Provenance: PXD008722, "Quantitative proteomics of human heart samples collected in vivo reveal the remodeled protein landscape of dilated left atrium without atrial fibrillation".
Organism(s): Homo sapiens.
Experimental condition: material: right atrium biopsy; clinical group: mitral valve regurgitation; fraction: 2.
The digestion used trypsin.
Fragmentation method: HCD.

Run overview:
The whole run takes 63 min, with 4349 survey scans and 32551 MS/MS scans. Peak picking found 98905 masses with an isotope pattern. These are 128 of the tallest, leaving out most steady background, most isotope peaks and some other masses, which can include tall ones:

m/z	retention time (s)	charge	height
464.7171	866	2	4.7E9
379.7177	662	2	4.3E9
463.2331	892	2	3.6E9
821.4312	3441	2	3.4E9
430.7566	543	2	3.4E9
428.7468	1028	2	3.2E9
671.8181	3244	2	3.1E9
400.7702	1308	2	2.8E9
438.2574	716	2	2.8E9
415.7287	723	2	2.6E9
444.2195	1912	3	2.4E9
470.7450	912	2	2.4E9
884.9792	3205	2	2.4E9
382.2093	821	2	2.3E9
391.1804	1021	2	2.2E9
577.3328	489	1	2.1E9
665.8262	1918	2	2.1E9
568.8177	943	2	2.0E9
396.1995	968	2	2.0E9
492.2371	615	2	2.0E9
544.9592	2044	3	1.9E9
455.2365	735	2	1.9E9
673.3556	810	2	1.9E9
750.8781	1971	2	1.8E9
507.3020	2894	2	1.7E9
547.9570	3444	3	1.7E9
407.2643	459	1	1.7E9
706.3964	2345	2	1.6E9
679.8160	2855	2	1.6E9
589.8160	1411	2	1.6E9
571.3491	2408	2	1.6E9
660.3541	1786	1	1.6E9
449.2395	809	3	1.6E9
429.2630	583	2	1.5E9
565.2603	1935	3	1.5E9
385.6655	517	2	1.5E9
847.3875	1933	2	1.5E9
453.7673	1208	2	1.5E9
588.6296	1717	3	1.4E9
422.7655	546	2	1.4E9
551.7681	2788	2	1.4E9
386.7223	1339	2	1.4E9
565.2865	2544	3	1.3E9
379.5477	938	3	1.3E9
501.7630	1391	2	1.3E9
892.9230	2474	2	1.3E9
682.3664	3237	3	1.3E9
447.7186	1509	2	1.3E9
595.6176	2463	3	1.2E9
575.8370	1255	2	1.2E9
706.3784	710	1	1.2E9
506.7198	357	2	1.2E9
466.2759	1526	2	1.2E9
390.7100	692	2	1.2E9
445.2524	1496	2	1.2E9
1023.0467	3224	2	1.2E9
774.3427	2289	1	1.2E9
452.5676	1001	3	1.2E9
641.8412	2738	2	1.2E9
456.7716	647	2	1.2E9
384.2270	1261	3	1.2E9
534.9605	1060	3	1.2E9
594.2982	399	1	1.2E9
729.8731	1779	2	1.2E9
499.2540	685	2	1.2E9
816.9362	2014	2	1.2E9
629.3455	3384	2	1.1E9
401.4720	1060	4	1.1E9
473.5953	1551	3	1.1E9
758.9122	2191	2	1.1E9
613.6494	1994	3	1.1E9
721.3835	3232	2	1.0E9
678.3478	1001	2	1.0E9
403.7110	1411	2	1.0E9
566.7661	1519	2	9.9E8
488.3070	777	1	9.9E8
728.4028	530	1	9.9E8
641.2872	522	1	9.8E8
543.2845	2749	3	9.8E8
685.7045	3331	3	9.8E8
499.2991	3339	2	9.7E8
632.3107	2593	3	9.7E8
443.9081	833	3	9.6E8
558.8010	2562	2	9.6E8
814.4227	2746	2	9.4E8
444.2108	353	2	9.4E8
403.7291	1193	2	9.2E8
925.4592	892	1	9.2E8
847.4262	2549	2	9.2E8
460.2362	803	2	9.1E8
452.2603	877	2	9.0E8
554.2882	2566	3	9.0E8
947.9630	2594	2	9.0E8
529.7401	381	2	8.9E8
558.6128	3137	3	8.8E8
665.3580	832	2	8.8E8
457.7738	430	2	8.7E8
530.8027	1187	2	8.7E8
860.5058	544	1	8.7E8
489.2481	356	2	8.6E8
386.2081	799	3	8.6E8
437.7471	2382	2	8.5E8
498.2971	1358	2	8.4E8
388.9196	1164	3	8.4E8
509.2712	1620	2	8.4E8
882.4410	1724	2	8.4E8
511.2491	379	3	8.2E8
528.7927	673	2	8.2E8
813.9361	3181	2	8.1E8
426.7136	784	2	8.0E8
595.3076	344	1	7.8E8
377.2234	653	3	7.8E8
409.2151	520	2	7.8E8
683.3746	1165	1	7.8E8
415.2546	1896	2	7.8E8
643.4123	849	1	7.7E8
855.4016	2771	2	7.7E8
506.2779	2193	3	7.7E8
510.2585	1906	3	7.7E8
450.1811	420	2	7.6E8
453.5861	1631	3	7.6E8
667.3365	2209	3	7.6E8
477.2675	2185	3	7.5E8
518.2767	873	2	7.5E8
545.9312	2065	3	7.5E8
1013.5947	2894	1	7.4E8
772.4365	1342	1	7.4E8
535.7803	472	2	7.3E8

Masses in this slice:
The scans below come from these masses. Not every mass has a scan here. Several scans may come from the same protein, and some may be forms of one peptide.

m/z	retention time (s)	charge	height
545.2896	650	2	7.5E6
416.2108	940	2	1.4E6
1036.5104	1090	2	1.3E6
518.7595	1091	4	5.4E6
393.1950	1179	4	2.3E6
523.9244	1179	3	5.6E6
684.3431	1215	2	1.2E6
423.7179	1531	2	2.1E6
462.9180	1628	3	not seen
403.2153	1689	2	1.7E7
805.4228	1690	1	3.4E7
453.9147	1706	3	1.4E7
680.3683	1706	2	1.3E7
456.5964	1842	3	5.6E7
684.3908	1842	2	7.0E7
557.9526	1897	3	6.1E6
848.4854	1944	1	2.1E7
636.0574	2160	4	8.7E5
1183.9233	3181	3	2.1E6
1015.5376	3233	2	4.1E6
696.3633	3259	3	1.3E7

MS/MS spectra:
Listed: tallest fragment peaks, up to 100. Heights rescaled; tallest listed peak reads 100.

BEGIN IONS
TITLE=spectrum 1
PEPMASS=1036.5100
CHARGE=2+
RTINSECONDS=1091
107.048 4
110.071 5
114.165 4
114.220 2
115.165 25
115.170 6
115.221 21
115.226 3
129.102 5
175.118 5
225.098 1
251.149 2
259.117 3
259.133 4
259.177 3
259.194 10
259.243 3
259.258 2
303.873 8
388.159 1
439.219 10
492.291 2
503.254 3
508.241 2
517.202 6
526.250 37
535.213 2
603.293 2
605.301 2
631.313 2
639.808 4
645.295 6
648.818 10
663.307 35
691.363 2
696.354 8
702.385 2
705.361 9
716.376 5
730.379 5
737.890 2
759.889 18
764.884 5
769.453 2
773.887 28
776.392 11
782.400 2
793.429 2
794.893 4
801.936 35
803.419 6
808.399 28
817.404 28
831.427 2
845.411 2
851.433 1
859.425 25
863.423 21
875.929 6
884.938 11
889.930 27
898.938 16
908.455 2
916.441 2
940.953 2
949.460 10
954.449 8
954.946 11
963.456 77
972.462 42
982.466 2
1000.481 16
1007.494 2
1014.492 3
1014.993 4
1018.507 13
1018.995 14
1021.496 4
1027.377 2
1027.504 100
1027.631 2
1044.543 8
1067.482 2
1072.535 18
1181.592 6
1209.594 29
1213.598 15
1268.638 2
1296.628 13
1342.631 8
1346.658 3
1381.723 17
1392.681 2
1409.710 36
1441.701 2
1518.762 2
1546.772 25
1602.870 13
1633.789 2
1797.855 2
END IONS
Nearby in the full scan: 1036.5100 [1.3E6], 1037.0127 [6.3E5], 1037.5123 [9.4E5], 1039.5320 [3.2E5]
Explained peaks:
- 439.219: y3 +YEK
- 526.250: y4 +S
- 663.307: y5 +H
- 776.392: y6 +L
- 863.423: y7 +S
- 1000.481: y8 +H
- 1213.598: y11 +GGV
- 1342.631: y12 +E
- 1441.701: y13 +V
- 503.254: b5
- 631.313: b6 +Q
- 730.379: b7 +V
- 859.425: b8 +E
- 916.441: b9 +G
- 1072.535: b11 +GV
- 1209.594: b12 +H
- 605.301: b12^2
- 1296.628: b13 +S
- 648.818: b13^2
- 1409.710: b14 +L
- 705.361: b14^2
- 1546.772: b15 +H
- 773.887: b15^2
- 1633.789: b16 +S
- 817.404: b16^2
- 898.938: b17^2 +Y
- 963.456: b18^2 +E
- 129.102: y1-H2O
- 508.241: y4-H2O
- 645.295: y5-H2O
- 845.411: y7-H2O
- 982.466: y8-H2O
- 949.460: y18-H2O^2
- 639.808: b13-H2O^2
- 1392.681: b14-NH3
- 696.354: b14-H2O^2
- 764.884: b15-H2O^2
- 808.399: b16-H2O^2
- 889.930: b17-H2O^2
- 954.449: b18-H2O^2
- 954.946: b18-NH3^2
- 702.385: a7
- 831.427: a8
- 1044.543: a11
- 1181.592: a12
- 1268.638: a13
- 1381.723: a14
- 1027.504: prec-H2O^2
- 225.098: internal HS
- 251.149: internal LH
- 388.159: internal HSY
- 517.202: internal HSYE
- 110.071: imm(H)
Peptide matches:
#1 RTSSAQVEGGVHSLHSYEK (99%)

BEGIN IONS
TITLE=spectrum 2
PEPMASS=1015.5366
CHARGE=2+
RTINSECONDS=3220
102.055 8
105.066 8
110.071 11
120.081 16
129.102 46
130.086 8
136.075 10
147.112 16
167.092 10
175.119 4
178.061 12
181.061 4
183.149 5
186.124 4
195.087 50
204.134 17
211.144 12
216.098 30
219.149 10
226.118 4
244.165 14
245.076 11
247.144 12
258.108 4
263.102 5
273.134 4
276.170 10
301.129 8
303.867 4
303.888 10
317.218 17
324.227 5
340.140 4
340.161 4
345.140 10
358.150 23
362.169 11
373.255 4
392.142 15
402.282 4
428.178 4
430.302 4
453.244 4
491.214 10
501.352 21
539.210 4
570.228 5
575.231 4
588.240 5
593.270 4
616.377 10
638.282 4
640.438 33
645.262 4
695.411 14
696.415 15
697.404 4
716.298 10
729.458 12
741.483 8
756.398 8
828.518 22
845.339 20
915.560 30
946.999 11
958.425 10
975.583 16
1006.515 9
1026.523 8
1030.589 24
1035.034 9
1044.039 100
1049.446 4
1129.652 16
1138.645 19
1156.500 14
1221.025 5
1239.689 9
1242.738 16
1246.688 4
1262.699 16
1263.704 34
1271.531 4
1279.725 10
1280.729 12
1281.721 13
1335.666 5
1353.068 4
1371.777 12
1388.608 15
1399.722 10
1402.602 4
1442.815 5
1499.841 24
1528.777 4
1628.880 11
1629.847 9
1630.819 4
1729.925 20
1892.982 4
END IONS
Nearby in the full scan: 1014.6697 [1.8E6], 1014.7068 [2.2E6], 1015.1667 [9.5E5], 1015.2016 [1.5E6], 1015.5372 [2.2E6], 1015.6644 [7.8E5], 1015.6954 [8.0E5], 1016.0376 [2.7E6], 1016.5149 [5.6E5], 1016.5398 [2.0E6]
Explained peaks:
- 147.112: y1 +K
- 402.282: y3 +VR
- 501.352: y4 +V
- 616.377: y5 +D
- 729.458: y6 +L
- 828.518: y7 +V
- 915.560: y8 +S
- 1030.589: y9 +D
- 1129.652: y10 +V
- 1242.738: y11 +L
- 1371.777: y12 +E
- 1442.815: y13 +A
- 1499.841: y14 +G
- 1628.880: y15 +E
- 1729.925: y16 +T
- 1892.982: y17 +Y
- 946.999: y17^2
- 301.129: b2 +HY
- 588.240: b5 +TEG
- 129.102: y1-H2O
- 130.086: y1-NH3
- 570.228: b5-H2O
- 273.134: a2
- 1006.515: prec-H2O^2
- 258.108: internal EGA
- 102.055: imm(E)
- 110.071: imm(H)
- 136.075: imm(Y)
Peptide matches:
#1 HYTEGAELVDSVLDVVRK (90%)

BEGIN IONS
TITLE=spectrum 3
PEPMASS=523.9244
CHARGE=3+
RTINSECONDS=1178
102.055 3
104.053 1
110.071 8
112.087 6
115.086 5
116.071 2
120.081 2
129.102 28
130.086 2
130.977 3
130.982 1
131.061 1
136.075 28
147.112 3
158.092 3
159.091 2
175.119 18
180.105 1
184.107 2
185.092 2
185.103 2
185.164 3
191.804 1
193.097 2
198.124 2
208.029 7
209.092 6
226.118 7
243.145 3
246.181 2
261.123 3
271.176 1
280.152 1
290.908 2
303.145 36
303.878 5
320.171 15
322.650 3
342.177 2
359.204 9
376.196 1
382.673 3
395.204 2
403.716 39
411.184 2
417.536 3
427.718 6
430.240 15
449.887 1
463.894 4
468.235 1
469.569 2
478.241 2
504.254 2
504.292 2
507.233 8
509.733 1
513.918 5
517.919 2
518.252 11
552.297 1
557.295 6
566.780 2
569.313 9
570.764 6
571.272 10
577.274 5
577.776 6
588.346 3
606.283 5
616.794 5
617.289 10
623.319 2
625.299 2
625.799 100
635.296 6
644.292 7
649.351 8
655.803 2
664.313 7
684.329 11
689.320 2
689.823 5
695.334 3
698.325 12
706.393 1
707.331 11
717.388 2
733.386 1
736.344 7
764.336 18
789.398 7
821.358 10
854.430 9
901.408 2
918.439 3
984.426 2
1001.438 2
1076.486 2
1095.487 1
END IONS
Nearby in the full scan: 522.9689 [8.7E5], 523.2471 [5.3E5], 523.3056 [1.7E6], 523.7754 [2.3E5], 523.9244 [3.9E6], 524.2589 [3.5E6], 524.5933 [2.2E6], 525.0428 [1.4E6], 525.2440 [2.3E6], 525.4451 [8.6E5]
Explained peaks:
- 175.119: y1 +R
- 359.204: y3 +PS
- 180.105: y3^2
- 430.240: y4 +A
- 403.716: y7^2 +GYR
- 468.235: y8^2 +E
- 577.274: y10^2 +SM
- 625.799: y11^2 +P
- 417.536: y11^3
- 469.569: y12^3 +R
- 320.171: b2 +YR
- 504.254: b4 +PS
- 635.296: b5 +M
- 764.336: b6 +E
- 382.673: b6^2
- 821.358: b7 +G
- 411.184: b7^2
- 984.426: b8 +Y
- 570.764: b9^2 +R
- 606.283: b10^2 +A
- 698.325: b12^2 +PS
- 158.092: y1-NH3
- 342.177: y3-NH3
- 569.313: y5-NH3
- 789.398: y7-NH3
- 395.204: y7-NH3^2
- 918.439: y8-NH3
- 616.794: y11-H2O^2
- 695.334: y12-NH3^2
- 303.145: b2-NH3
- 617.289: b5-H2O
- 689.320: b12-H2O^2
- 736.344: a6
- 517.919: prec-H2O^3
- 518.252: prec-NH3^3
- 185.092: internal PS
- 102.055: imm(E)
- 104.053: imm(M)
- 112.087: imm(R-NH3)
- 136.075: imm(Y)
- 577.776: y10^2 isotope
Peptide matches:
#1 YRPSMEGYRAPSR (99%)

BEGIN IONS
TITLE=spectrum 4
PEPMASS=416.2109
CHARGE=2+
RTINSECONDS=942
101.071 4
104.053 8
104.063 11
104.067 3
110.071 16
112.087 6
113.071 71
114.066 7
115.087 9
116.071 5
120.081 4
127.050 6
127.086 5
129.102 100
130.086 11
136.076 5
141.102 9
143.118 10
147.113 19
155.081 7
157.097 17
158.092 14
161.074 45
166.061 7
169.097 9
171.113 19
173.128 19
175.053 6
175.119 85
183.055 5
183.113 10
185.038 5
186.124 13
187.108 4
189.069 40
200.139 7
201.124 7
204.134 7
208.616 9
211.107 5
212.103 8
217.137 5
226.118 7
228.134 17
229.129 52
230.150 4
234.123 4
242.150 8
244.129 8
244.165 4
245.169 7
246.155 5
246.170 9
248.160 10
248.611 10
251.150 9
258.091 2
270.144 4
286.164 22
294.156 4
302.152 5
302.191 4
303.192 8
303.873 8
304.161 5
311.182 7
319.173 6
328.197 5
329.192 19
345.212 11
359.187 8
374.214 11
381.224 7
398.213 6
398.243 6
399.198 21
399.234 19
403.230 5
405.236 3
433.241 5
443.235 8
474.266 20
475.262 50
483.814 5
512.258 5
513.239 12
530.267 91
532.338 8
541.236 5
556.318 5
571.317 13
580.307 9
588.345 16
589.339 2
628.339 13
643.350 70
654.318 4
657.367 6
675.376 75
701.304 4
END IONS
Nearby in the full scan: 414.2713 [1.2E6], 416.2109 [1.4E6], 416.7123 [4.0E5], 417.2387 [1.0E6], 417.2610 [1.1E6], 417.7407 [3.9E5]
Explained peaks:
- 319.173: y3 +GRS
- 208.616: y4^2 +P
- 530.267: y5 +N
- 643.350: y6 +L
- 189.069: b2 +GM
- 302.152: b3 +L
- 398.213: y4-H2O
- 399.198: y4-NH3
- 512.258: y5-H2O
- 161.074: a2
- 311.182: internal PGR
- 104.053: imm(M)
- 112.087: imm(R-NH3)
Peptide matches:
#1 GMLNPGRS (60%)

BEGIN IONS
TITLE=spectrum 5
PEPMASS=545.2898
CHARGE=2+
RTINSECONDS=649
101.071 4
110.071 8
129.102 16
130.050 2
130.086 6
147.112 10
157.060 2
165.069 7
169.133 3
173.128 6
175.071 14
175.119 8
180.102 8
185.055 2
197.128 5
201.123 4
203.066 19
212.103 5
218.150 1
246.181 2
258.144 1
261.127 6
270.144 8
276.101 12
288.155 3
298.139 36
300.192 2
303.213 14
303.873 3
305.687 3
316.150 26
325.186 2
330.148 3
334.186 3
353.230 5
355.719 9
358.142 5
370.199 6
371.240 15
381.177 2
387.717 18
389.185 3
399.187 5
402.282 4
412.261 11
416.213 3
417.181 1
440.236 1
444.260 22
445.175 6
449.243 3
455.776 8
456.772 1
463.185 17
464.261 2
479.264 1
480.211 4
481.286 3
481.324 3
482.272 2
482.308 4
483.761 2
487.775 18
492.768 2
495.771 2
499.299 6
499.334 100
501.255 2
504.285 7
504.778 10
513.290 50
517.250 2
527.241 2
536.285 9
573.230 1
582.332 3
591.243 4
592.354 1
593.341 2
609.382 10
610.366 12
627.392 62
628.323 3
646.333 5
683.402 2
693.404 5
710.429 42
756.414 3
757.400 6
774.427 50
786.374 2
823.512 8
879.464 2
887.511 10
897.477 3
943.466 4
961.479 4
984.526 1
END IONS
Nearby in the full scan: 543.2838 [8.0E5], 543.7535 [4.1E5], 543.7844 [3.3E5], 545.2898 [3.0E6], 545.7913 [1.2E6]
Explained peaks:
- 147.112: y1 +K
- 303.213: y2 +R
- 402.282: y3 +V
- 499.334: y4 +P
- 627.392: y5 +Q
- 774.427: y6 +M[Oxidation]
- 387.717: y6^2
- 887.511: y7 +L
- 444.260: y7^2
- 487.775: y8^2 +S
- 203.066: b2 +DS
- 316.150: b3 +L
- 463.185: b4 +M[Oxidation]
- 591.243: b5 +Q
- 943.466: b8 +PVR
- 129.102: y1-H2O
- 130.086: y1-NH3
- 481.324: y4-H2O
- 482.308: y4-NH3
- 610.366: y5-NH3
- 305.687: y5-NH3^2
- 710.429: y6-CH4SO
- 757.400: y6-NH3
- 355.719: y6-CH4SO^2
- 823.512: y7-CH4SO
- 412.261: y7-CH4SO^2
- 455.776: y8-CH4SO^2
- 479.264: y8-NH3^2
- 185.055: b2-H2O
- 298.139: b3-H2O
- 399.187: b4-CH4SO
- 445.175: b4-H2O
- 527.241: b5-CH4SO
- 573.230: b5-H2O
- 879.464: b8-CH4SO
- 175.071: a2
- 288.155: a3
- 513.290: prec-CH4SO^2
- 536.285: prec-H2O^2
- 169.133: internal PV-CO
- 173.128: internal SL-CO
- 197.128: internal PV
- 201.123: internal SL
- 261.127: internal LM[Oxidation]
- 276.101: internal M[Oxidation]Q
- 325.186: internal QPV
- 353.230: internal PVR
- 389.185: internal LM[Oxidation]Q
- 481.286: internal QPVR
- 101.071: imm(Q)
Peptide matches:
#1 DSLM[Oxidation]QPVRK (99%)

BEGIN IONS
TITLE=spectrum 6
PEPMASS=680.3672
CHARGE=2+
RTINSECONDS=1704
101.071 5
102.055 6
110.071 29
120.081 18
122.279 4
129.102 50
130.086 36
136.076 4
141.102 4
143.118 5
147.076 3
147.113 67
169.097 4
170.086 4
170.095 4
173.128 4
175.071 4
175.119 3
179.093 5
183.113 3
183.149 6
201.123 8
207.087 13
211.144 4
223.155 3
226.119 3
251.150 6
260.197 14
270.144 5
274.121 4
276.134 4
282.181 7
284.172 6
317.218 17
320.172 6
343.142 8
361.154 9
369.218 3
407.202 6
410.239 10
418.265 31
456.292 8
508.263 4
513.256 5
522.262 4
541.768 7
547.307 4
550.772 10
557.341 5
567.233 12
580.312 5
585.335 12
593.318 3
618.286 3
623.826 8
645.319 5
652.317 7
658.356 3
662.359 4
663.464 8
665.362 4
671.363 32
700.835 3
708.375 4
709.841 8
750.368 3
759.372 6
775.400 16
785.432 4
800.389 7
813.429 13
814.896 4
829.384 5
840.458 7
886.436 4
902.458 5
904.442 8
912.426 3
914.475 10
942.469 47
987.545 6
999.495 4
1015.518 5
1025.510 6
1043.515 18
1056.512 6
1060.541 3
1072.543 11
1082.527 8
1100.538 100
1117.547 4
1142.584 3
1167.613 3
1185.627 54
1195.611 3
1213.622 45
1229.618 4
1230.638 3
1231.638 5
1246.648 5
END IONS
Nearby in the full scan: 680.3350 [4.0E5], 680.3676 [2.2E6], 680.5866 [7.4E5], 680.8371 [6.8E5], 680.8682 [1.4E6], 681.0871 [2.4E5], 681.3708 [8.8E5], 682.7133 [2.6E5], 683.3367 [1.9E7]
Explained peaks:
- 147.113: y1 +K
- 260.197: y2 +I
- 317.218: y3 +G
- 418.265: y4 +T
- 547.307: y5 +Q[Deamidated]
- 775.400: y7 +PM
- 904.442: y8 +E
- 1060.541: y9 +R
- 580.312: y10^2 +V
- 1246.648: y11 +S
- 623.826: y11^2
- 201.123: b2 +IS
- 456.292: b4 +VR
- 585.335: b5 +E
- 813.429: b7 +PM
- 942.469: b8 +Q[Deamidated]
- 1043.515: b9 +T
- 522.262: b9^2
- 1100.538: b10 +G
- 550.772: b10^2
- 1213.622: b11 +I
- 129.102: y1-H2O
- 130.086: y1-NH3
- 886.436: y8-H2O
- 1142.584: y10-NH3
- 1229.618: y11-NH3
- 183.113: b2-H2O
- 282.181: b3-H2O
- 665.362: b6-NH3
- 1025.510: b9-H2O
- 513.256: b9-H2O^2
- 1082.527: b10-H2O
- 541.768: b10-H2O^2
- 1195.611: b11-H2O
- 173.128: a2
- 557.341: a5
- 785.432: a7
- 914.475: a8
- 1015.518: a9
- 1072.543: a10
- 1185.627: a11
- 671.363: prec-H2O^2
- 102.055: imm(E)
Peptide matches:
#1 ISVREPMQ[Deamidated]TGIK (99%)

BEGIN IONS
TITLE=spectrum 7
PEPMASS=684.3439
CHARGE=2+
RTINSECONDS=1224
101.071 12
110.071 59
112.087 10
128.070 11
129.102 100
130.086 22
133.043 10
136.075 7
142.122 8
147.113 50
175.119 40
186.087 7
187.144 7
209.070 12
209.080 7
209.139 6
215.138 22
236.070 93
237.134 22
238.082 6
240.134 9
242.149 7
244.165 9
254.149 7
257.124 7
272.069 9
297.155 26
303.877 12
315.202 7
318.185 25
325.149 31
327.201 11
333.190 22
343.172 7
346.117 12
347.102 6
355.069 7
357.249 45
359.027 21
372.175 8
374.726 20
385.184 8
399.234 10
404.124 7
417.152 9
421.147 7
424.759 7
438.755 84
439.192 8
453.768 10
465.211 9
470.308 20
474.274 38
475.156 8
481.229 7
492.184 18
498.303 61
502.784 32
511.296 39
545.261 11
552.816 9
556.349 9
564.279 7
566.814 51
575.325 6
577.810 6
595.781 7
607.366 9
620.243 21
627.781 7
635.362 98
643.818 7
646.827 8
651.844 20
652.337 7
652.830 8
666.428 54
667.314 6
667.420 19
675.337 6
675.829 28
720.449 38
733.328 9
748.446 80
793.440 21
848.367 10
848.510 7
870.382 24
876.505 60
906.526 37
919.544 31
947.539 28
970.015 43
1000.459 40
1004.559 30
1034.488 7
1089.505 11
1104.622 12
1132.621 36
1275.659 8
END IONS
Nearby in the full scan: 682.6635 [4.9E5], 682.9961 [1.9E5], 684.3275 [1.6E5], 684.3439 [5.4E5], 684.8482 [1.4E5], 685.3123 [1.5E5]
Explained peaks:
- 236.070: y2 +C[Carbamidomethyl]G
- 421.147: y4 +GQ
- 492.184: y5 +A
- 620.243: y6 +Q
- 733.328: y7 +I
- 870.382: y8 +H
- 399.234: b3 +REI
- 498.303: b4 +V
- 635.362: b5 +H
- 748.446: b6 +I
- 374.726: b6^2
- 876.505: b7 +Q
- 438.755: b7^2
- 947.539: b8 +A
- 474.274: b8^2
- 1004.559: b9 +G
- 502.784: b9^2
- 1132.621: b10 +Q
- 566.814: b10^2
- 646.827: b11^2 +C[Carbamidomethyl]
- 346.117: y3-H2O
- 347.102: y3-NH3
- 404.124: y4-NH3
- 475.156: y5-NH3
- 470.308: a4
- 607.366: a5
- 720.449: a6
- 848.510: a7
- 919.544: a8
- 1104.622: a10
- 675.337: prec-H2O^2
- 675.829: prec-NH3^2
- 186.087: internal GQ
- 209.139: internal VH-CO
- 237.134: internal VH
- 242.149: internal IQ
- 257.124: internal QAG
- 385.184: internal QAGQ
- 417.152: internal AGQC[Carbamidomethyl]
- 101.071: imm(Q)
- 110.071: imm(H)
- 112.087: imm(R-NH3)
- 133.043: imm(C(cam))
Peptide matches:
#1 REIVHIQAGQC[Carbamidomethyl]G (50%)
#2 REIVHLQAGQC[Carbamidomethyl]G (50%)

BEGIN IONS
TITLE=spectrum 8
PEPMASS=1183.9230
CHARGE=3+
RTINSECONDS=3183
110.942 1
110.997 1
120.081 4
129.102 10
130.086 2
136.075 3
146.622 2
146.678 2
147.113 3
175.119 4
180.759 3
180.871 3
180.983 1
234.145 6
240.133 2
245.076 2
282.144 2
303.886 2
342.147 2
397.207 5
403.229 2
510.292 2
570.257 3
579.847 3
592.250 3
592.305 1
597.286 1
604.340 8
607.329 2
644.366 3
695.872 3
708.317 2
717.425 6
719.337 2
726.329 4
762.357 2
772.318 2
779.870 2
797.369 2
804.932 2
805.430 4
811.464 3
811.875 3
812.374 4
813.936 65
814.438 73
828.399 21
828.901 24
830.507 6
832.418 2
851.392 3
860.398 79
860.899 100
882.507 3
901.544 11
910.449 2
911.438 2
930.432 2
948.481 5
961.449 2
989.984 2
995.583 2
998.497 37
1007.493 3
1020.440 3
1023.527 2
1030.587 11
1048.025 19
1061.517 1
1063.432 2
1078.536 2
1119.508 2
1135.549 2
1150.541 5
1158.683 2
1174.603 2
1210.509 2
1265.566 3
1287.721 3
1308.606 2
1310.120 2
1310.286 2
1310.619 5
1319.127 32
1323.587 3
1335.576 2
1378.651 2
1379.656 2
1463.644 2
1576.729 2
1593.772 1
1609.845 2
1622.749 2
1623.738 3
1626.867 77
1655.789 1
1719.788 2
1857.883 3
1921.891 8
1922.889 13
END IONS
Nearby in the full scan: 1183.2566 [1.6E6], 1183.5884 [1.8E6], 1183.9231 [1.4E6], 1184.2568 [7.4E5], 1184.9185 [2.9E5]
Explained peaks: no ion series assigned
Peptide matches: no reliable match

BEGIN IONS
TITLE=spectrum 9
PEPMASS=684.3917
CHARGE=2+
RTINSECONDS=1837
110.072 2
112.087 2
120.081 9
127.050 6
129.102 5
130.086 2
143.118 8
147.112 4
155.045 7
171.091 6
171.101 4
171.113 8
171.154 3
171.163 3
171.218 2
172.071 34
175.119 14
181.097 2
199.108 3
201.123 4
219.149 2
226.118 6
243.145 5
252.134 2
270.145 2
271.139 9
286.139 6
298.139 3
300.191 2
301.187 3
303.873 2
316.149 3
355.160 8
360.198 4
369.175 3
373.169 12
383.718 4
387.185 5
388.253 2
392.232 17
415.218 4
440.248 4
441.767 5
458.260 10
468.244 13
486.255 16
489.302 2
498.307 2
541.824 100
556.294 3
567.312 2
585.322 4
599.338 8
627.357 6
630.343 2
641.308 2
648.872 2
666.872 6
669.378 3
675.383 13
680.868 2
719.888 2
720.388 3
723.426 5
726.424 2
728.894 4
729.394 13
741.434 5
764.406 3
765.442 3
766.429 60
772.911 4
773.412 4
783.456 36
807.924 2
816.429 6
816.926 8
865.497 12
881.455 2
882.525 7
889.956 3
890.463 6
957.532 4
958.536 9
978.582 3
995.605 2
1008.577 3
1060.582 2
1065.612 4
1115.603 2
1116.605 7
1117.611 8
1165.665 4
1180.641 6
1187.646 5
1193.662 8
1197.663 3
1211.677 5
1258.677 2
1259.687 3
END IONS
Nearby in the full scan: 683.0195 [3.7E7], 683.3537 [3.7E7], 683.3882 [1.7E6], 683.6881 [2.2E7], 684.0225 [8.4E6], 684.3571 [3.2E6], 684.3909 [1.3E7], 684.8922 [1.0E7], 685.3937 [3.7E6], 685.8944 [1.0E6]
Explained peaks:
- 175.119: y1 +R
- 360.198: y3 +GQ
- 783.456: y7
- 392.232: y7^2
- 882.525: y8 +V
- 441.767: y8^2
- 995.605: y9 +L
- 498.307: y9^2
- 541.824: y10^2 +S
- 1197.663: y11 +D
- 599.338: y11^2
- 648.872: y12^2 +V
- 171.113: b2 +AV
- 286.139: b3 +D
- 373.169: b4 +S
- 486.255: b5 +L
- 585.322: b6 +V
- 1008.577: b10
- 1065.612: b11 +G
- 1193.662: b12 +Q
- 556.294: y5-NH3
- 669.378: y6-NH3
- 766.429: y7-NH3
- 383.718: y7-NH3^2
- 865.497: y8-NH3
- 978.582: y9-NH3
- 1180.641: y11-NH3
- 355.160: b4-H2O
- 468.244: b5-H2O
- 567.312: b6-H2O
- 143.118: a2
- 458.260: a5
- 1165.665: a12
- 675.383: prec-H2O^2
- 201.123: internal SL
- 298.139: internal DSL-H2O
- 300.191: internal SLV
- 316.149: internal DSL
- 415.218: internal VDSL
- 112.087: imm(R-NH3)
Peptide matches:
#1 AVDSLVPIGRGQR (99%)
Likely interfering peptide: GNVFSSPTAAGTPNKETAGLK, 3+, precursor 683.02. Ions: y1 147.112, b2 172.071, b3 271.139, y4 388.253, y5 489.302, y9 957.532, y11 1115.603

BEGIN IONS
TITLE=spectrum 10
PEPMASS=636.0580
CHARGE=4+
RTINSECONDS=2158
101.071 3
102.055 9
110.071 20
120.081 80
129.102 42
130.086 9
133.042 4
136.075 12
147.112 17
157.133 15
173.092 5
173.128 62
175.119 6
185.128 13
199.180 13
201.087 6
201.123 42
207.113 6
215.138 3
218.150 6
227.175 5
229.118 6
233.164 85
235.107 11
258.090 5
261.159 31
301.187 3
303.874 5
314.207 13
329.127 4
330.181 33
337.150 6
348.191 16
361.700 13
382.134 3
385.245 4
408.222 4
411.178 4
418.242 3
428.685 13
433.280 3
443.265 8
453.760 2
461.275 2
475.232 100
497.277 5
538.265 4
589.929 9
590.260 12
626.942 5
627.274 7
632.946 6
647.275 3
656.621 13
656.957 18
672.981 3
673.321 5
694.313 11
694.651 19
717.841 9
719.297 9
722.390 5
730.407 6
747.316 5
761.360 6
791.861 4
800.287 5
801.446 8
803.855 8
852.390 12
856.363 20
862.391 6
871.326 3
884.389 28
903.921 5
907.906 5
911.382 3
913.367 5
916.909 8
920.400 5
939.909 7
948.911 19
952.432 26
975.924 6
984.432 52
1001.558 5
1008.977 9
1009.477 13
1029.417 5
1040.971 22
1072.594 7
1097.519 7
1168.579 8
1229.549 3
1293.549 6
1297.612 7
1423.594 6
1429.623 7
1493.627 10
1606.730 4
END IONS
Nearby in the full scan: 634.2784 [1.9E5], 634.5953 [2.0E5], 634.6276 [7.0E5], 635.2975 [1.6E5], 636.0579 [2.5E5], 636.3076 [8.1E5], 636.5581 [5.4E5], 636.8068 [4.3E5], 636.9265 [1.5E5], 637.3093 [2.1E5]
Explained peaks:
- 147.112: y1 +K
- 218.150: y2 +A
- 475.232: y4 +PC[Carbamidomethyl]
- 590.260: y5 +D
- 719.297: y6 +E
- 856.363: y7 +H
- 428.685: y7^2
- 1168.579: y10 +AIK
- 1297.612: y11 +E
- 717.841: y12^2 +H
- 884.389: y15^2 +GEM[Oxidation]
- 589.929: y15^3
- 948.911: y16^2 +E
- 632.946: y16^3
- 984.432: y17^2 +A
- 656.621: y17^3
- 1040.971: y18^2 +I
- 694.313: y18^3
- 1097.519: y19^2 +I
- 261.159: b2 +IF
- 348.191: b3 +S
- 461.275: b4 +I
- 129.102: y1-H2O
- 130.086: y1-NH3
- 201.123: y2-NH3
- 852.390: y15-CH4SO^2
- 916.909: y16-CH4SO^2
- 939.909: y16-H2O^2
- 952.432: y17-CH4SO^2
- 975.924: y17-NH3^2
- 1008.977: y18-CH4SO^2
- 330.181: b3-H2O
- 443.265: b4-H2O
- 233.164: a2
- 433.280: a4
- 157.133: internal IA-CO
- 173.092: internal AE-CO
- 185.128: internal IA
- 199.180: internal II-CO
- 201.087: internal AE
- 207.113: internal FS-CO
- 227.175: internal II
- 235.107: internal FS
- 258.090: internal PC[Carbamidomethyl]
- 314.207: internal SII
- 329.127: internal PC[Carbamidomethyl]A
- 382.134: internal HED
- 385.245: internal SIIA
- 102.055: imm(E)
- 110.071: imm(H)
- 120.081: imm(F)
- 133.042: imm(C(cam))
- 656.957: y17^3 isotope
- 694.651: y18^3 isotope
- 1009.477: y18-CH4SO^2 isotope
Peptide matches:
#1 IFSIIAEGEM[Oxidation]HEAIKHEDPC[Carbamidomethyl]AK (99%)
Likely interfering peptide: KGNTALHIASLAGQAEVVK, 3+, precursor 636.36. Ions: b7 722.390, y7 730.407, y8 801.446, y10 1001.558, y11 1072.594

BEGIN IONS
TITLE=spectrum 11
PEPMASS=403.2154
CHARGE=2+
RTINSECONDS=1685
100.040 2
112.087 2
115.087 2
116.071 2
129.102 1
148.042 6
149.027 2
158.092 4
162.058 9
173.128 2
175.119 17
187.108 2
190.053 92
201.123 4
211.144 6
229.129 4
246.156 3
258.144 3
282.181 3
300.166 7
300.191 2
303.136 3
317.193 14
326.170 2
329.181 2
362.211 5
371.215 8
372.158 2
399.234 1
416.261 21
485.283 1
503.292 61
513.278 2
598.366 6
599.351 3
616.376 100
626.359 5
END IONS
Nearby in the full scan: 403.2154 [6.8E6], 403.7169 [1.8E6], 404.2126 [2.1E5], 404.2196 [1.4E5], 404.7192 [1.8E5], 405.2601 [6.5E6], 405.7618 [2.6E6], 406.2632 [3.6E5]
Explained peaks:
- 175.119: y1 +R
- 246.156: y2 +A
- 416.261: y4 +AV
- 503.292: y5 +S
- 616.376: y6 +L
- 190.053: b1 +[Acetyl]-M[Oxidation]
- 303.136: b2 +L
- 158.092: y1-NH3
- 229.129: y2-NH3
- 399.234: y4-NH3
- 485.283: y5-H2O
- 598.366: y6-H2O
- 599.351: y6-NH3
- 326.170: b3-CH4SO
- 372.158: b3-H2O
- 162.058: a1
- 371.215: prec-CH4SO^2
- 173.128: internal LS-CO
- 201.123: internal LS
- 258.144: internal SAV
- 329.181: internal SAVA
- 112.087: imm(R-NH3)
Peptide matches:
#1 [Acetyl]-M[Oxidation]LSAVAR (90%)
#2 [Acetyl]-M[Oxidation]LSVAAR (5%)

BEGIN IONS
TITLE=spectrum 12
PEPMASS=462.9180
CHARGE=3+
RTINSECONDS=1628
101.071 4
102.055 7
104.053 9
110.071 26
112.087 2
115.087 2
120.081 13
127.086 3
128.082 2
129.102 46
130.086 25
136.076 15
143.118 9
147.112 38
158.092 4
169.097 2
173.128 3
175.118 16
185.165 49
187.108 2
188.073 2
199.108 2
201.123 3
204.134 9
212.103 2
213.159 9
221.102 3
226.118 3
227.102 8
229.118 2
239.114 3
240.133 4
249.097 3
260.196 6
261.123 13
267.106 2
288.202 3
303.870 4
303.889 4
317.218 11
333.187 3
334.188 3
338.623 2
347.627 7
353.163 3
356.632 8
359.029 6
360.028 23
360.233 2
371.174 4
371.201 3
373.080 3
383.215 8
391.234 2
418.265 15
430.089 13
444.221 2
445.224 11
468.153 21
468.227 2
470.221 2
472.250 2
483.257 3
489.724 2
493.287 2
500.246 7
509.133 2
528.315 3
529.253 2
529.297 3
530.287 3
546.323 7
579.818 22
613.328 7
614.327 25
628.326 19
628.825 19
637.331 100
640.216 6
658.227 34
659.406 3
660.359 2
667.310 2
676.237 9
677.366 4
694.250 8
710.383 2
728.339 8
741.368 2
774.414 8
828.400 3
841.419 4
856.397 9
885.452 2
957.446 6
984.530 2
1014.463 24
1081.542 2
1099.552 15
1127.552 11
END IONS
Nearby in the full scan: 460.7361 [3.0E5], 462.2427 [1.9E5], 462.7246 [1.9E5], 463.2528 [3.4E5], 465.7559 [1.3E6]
Relative to scan 6, this peptide measures about 27.01 Da heavier. Recurring here: scan 6's y1, y2, y3 and y4. Moved by the same mass, divided by the ion's charge: scan 6's b10 to 1127.552, y11^2 to 637.331.
Explained peaks:
- 147.112: y1 +K
- 260.196: y2 +I
- 317.218: y3 +G
- 418.265: y4 +T
- 546.323: y5 +Q
- 677.366: y6 +M
- 774.414: y7 +P
- 530.287: y9^2 +RE
- 579.818: y10^2 +V
- 637.331: y11^2 +S[Formyl]
- 229.118: b2 +IS[Formyl]
- 613.328: b5 +VRE
- 710.383: b6 +P
- 841.419: b7 +M
- 1127.552: b10 +QTG
- 129.102: y1-H2O
- 130.086: y1-NH3
- 528.315: y5-H2O
- 529.297: y5-NH3
- 885.452: y8-H2O
- 628.326: y11-H2O^2
- 201.123: a2
- 1099.552: a10
- 371.201: internal S[Formyl]VR
- 500.246: internal S[Formyl]VRE
- 101.071: imm(Q)
- 102.055: imm(E)
- 104.053: imm(M)
- 112.087: imm(R-NH3)
- 628.825: y11-H2O^2 isotope
Peptide matches:
#1 IS[Formyl]VREPMQTGIK (90%)

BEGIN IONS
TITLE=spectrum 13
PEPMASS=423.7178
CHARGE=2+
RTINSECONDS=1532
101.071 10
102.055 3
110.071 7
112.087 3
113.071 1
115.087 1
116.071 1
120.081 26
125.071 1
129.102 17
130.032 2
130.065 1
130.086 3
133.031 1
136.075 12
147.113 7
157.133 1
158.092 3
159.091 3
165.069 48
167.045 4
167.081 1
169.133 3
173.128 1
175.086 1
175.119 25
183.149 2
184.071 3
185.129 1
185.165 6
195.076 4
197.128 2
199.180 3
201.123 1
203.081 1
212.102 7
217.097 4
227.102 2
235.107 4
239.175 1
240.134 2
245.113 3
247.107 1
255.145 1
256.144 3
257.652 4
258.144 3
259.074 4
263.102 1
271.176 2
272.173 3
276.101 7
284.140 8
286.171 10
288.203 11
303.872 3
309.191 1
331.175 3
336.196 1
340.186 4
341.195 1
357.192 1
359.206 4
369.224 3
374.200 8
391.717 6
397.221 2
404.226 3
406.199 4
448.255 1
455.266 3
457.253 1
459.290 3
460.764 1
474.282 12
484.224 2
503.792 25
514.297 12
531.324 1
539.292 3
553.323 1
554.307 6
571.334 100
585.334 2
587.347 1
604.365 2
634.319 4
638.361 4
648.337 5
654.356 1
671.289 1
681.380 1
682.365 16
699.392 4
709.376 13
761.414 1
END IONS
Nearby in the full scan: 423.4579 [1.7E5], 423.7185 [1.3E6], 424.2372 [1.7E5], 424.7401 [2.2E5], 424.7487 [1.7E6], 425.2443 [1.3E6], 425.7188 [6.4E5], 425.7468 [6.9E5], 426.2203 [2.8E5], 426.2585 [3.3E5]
Explained peaks:
- 175.119: y1 +R
- 474.282: y3 +LW
- 571.334: y4 +P
- 286.171: y4^2
- 699.392: y6 +AG
- 276.101: b3 +M[Oxidation]AG
- 158.092: y1-NH3
- 457.253: y3-NH3
- 553.323: y4-H2O
- 554.307: y4-NH3
- 682.365: y6-NH3
- 212.102: b3-CH4SO
- 391.717: prec-CH4SO^2
- 397.221: internal PLW
- 112.087: imm(R-NH3)
- 159.091: imm(W)
Peptide matches:
#1 M[Oxidation]AGPLWR (70%)
#2 M[Oxidation]AGPWLR (10%)

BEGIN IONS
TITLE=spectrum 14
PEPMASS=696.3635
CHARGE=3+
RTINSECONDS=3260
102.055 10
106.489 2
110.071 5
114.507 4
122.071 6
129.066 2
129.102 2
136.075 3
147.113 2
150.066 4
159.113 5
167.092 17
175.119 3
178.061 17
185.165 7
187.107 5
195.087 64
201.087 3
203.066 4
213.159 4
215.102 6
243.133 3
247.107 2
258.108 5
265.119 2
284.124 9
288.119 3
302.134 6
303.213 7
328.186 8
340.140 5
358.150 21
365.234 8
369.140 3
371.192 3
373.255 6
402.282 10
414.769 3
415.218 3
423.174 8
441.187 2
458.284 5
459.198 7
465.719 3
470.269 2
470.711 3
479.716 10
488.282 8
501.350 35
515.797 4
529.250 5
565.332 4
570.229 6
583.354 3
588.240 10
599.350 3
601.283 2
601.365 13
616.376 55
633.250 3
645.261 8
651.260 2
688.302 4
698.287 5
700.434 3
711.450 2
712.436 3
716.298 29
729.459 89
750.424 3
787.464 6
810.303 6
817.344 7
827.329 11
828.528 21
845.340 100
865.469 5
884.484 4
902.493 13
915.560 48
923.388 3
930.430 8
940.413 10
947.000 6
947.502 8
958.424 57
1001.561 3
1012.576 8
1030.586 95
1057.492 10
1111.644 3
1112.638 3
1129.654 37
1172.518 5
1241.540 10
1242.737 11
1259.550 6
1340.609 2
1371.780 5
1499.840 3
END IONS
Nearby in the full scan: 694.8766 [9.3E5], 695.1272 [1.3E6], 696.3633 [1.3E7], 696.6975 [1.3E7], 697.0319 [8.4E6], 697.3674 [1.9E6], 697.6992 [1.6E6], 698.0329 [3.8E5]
Against scan 2, this peptide measures about 57.01 Da heavier. The peaks in common include that scan's y7, y8, y9, y10, y11, y12, y14 and y17^2. Shifted by that mass: that scan's b5 to 645.261 (b6 here).
Explained peaks:
- 147.113: y1 +K
- 303.213: y2 +R
- 402.282: y3 +V
- 501.350: y4 +V
- 616.376: y5 +D
- 729.459: y6 +L
- 365.234: y6^2
- 828.528: y7 +V
- 414.769: y7^2
- 915.560: y8 +S
- 458.284: y8^2
- 1030.586: y9 +D
- 515.797: y9^2
- 1129.654: y10 +V
- 565.332: y10^2
- 1242.737: y11 +L
- 1371.780: y12 +E
- 1499.840: y14 +GA
- 750.424: y14^2
- 865.469: y16^2 +TE
- 947.000: y17^2 +Y
- 195.087: b2 +GH
- 358.150: b3 +Y
- 459.198: b4 +T
- 588.240: b5 +E
- 645.261: b6 +G
- 716.298: b7 +A
- 845.340: b8 +E
- 423.174: b8^2
- 958.424: b9 +L
- 479.716: b9^2
- 1057.492: b10 +V
- 529.250: b10^2
- 1172.518: b11 +D
- 1259.550: b12 +S
- 129.102: y1-H2O
- 599.350: y5-NH3
- 711.450: y6-H2O
- 712.436: y6-NH3
- 1012.576: y9-H2O
- 1111.644: y10-H2O
- 1112.638: y10-NH3
- 340.140: b3-H2O
- 441.187: b4-H2O
- 570.229: b5-H2O
- 698.287: b7-H2O
- 827.329: b8-H2O
- 940.413: b9-H2O
- 470.711: b9-H2O^2
- 1241.540: b12-H2O
- 1340.609: b13-H2O
- 167.092: a2
- 688.302: a7
- 817.344: a8
- 930.430: a9
- 129.066: internal GA
- 159.113: internal SV-CO
- 185.165: internal LV-CO
- 187.107: internal SV
- 201.087: internal AE
- 203.066: internal DS
- 213.159: internal LV
- 215.102: internal VD
- 243.133: internal EL
- 247.107: internal YT-H2O
- 258.108: internal EGA
- 265.119: internal YT
- 284.124: internal VDS-H2O
- 288.119: internal TEG
- 302.134: internal VDS
- 328.186: internal LVD
- 371.192: internal GAEL
- 415.218: internal LVDS
- 470.269: internal DVVR
- 102.055: imm(E)
- 110.071: imm(H)
- 136.075: imm(Y)
- 947.502: y17^2 isotope
Peptide matches:
#1 GHYTEGAELVDSVLDVVRK (99%)

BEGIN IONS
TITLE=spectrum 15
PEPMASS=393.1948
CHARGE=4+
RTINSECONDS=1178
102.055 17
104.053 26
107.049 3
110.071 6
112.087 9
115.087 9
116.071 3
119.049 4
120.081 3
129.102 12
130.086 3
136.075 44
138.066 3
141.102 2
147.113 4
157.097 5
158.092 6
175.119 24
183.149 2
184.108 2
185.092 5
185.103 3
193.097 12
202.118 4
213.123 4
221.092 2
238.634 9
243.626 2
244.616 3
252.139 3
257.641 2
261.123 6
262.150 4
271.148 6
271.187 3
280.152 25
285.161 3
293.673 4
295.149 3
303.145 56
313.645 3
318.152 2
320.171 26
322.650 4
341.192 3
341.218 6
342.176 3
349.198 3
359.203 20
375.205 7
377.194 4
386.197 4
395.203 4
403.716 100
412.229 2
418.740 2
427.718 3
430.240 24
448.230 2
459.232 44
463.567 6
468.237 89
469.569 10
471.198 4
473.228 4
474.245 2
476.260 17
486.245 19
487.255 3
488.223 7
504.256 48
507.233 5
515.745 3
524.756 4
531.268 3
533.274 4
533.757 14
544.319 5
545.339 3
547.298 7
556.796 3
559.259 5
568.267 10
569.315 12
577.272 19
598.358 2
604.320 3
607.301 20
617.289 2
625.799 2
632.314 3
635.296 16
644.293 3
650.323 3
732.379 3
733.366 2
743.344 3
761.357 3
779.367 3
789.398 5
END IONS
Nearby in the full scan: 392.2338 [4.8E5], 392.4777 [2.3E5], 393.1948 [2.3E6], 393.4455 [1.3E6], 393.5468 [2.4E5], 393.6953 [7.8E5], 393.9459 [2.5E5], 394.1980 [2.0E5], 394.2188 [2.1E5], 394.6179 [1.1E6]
The same neutral mass as scan 3, at another charge and at about the same time. Recurring here: scan 3's y1, y3, y4, y7^2, y8^2, y10^2, y11^2 and y12^3.
Explained peaks:
- 175.119: y1 +R
- 262.150: y2 +S
- 359.203: y3 +P
- 430.240: y4 +A
- 293.673: y5^2 +R
- 375.205: y6^2 +Y
- 403.716: y7^2 +G
- 468.237: y8^2 +E
- 533.757: y9^2 +M
- 577.272: y10^2 +S
- 625.799: y11^2 +P
- 469.569: y12^3 +R
- 320.171: b2 +YR
- 504.256: b4 +PS
- 635.296: b5 +M
- 318.152: b5^2
- 158.092: y1-NH3
- 341.192: y3-H2O
- 342.176: y3-NH3
- 412.229: y4-H2O
- 569.315: y5-NH3
- 285.161: y5-NH3^2
- 732.379: y6-NH3
- 789.398: y7-NH3
- 395.203: y7-NH3^2
- 459.232: y8-H2O^2
- 524.756: y9-H2O^2
- 568.267: y10-H2O^2
- 303.145: b2-NH3
- 486.245: b4-H2O
- 243.626: b4-H2O^2
- 617.289: b5-H2O
- 476.260: a4
- 607.301: a5
- 157.097: internal PS-CO
- 185.092: internal PS
- 193.097: internal GY-CO
- 221.092: internal GY
- 377.194: internal GYR
- 448.230: internal GYRA
- 102.055: imm(E)
- 104.053: imm(M)
- 112.087: imm(R-NH3)
- 136.075: imm(Y)
Peptide matches:
#1 YRPSMEGYRAPSR (99%)

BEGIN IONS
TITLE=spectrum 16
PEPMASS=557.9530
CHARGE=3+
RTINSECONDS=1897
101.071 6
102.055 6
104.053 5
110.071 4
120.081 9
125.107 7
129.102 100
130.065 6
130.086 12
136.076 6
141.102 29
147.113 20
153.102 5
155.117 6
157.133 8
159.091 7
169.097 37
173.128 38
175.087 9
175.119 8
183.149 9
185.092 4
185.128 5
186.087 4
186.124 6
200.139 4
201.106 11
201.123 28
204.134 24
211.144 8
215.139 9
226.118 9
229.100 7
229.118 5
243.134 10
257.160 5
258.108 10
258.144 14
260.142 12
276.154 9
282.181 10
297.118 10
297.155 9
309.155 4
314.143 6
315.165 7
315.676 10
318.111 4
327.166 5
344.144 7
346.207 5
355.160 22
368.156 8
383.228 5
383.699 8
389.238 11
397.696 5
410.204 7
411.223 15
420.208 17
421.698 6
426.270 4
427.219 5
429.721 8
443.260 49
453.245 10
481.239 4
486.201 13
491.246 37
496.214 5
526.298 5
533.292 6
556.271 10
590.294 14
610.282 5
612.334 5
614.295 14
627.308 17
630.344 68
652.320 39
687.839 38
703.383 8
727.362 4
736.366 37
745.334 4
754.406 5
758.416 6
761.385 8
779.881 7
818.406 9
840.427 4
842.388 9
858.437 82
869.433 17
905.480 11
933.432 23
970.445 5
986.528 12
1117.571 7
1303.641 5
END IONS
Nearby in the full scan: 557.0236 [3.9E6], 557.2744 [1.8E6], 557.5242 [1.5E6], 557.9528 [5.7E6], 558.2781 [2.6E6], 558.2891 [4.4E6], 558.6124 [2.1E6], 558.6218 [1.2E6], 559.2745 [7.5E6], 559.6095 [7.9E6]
Explained peaks:
- 147.113: y1 +K
- 204.134: y2 +G
- 420.208: y4 +SE
- 533.292: y5 +L
- 630.344: y6 +P
- 315.676: y6^2
- 761.385: y7 +M
- 858.437: y8 +P
- 429.721: y8^2
- 986.528: y9 +K
- 1117.571: y10 +M
- 1303.641: y12 +GE
- 652.320: y12^2
- 687.839: y13^2 +A
- 736.366: y14^2 +P
- 491.246: y14^3
- 779.881: y15^2 +S
- 201.123: b2 +LS
- 129.102: y1-H2O
- 130.086: y1-NH3
- 186.124: y2-H2O
- 315.165: y3-H2O
- 258.144: y5-H2O^2
- 612.334: y6-H2O
- 840.427: y8-H2O
- 727.362: y14-H2O^2
- 173.128: a2
- 226.118: internal PAG
- 258.108: internal AGE
- 318.111: internal GEM
- 355.160: internal PAGE
- 427.219: internal PLSE
- 486.201: internal PAGEM
- 614.295: internal PAGEMK
- 102.055: imm(E)
- 104.053: imm(M)
Peptide matches:
#1 LSPAGEMKPMPLSEGK (99%)
Likely interfering peptide: LEQGQAIDDLM[Oxidation]PAQK, 3+, precursor 558.28. Ions: b2 243.134, y3 346.207, y4 443.260, b5 556.271, y5 590.294, b6 627.308, y6 703.383, y7 818.406, y8 933.432, b9 970.445

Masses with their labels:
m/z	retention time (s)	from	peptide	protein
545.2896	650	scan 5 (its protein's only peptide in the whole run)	DSLM[Oxidation]QPVRK	VPS4A (rests on one peptide)
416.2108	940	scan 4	GMLNPGRS (uncertain)	TMEM177, if the peptide is right
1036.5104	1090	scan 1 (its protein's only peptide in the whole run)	RTSSAQVEGGVHSLHSYEK	IMPDH2 (rests on one peptide)
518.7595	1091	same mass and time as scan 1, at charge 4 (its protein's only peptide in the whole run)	RTSSAQVEGGVHSLHSYEK	IMPDH2 (rests on one peptide)
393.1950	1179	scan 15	YRPSMEGYRAPSR	CTNND1
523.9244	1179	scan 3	YRPSMEGYRAPSR	CTNND1
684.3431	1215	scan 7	REIVHIQAGQC[Carbamidomethyl]G (I or L uncertain)	TUBB4B (or a close relative)
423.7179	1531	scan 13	M[Oxidation]AGPLWR (uncertain)	TMEM177, if the peptide is right
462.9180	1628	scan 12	IS[Formyl]VREPMQTGIK	ATP5F1A
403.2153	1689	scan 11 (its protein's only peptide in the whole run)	[Acetyl]-M[Oxidation]LSAVAR	DHRS2 (rests on one peptide)
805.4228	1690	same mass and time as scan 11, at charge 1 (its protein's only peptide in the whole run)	[Acetyl]-M[Oxidation]LSAVAR	DHRS2 (rests on one peptide)
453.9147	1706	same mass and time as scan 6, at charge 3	ISVREPMQ[Deamidated]TGIK	ATP5F1A
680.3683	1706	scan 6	ISVREPMQ[Deamidated]TGIK	ATP5F1A
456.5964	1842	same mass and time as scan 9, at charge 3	AVDSLVPIGRGQR	ATP5F1A
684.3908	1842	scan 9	AVDSLVPIGRGQR	ATP5F1A
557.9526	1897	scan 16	LSPAGEMKPMPLSEGK	BCL2L13
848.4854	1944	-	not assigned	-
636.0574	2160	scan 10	IFSIIAEGEM[Oxidation]HEAIKHEDPC[Carbamidomethyl]AK	IPO5
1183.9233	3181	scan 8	not assigned	-
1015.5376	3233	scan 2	HYTEGAELVDSVLDVVRK	TUBB4B (or a close relative)
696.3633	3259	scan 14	GHYTEGAELVDSVLDVVRK	TUBB4B (or a close relative)

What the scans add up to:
- Scans 2, 7 and 14: 3 peptides of Tubulin beta-4B chain (TUBB4B, P68371). These scans cover residues 2-13 and 104-122 of its 445 residues. Each could also come from a close relative.
- Scans 6, 9 and 12: 2 peptides of ATP synthase F(1) complex subunit alpha, mitochondrial (ATP5F1A, P25705). These scans cover residues 183-207 of its 553 residues.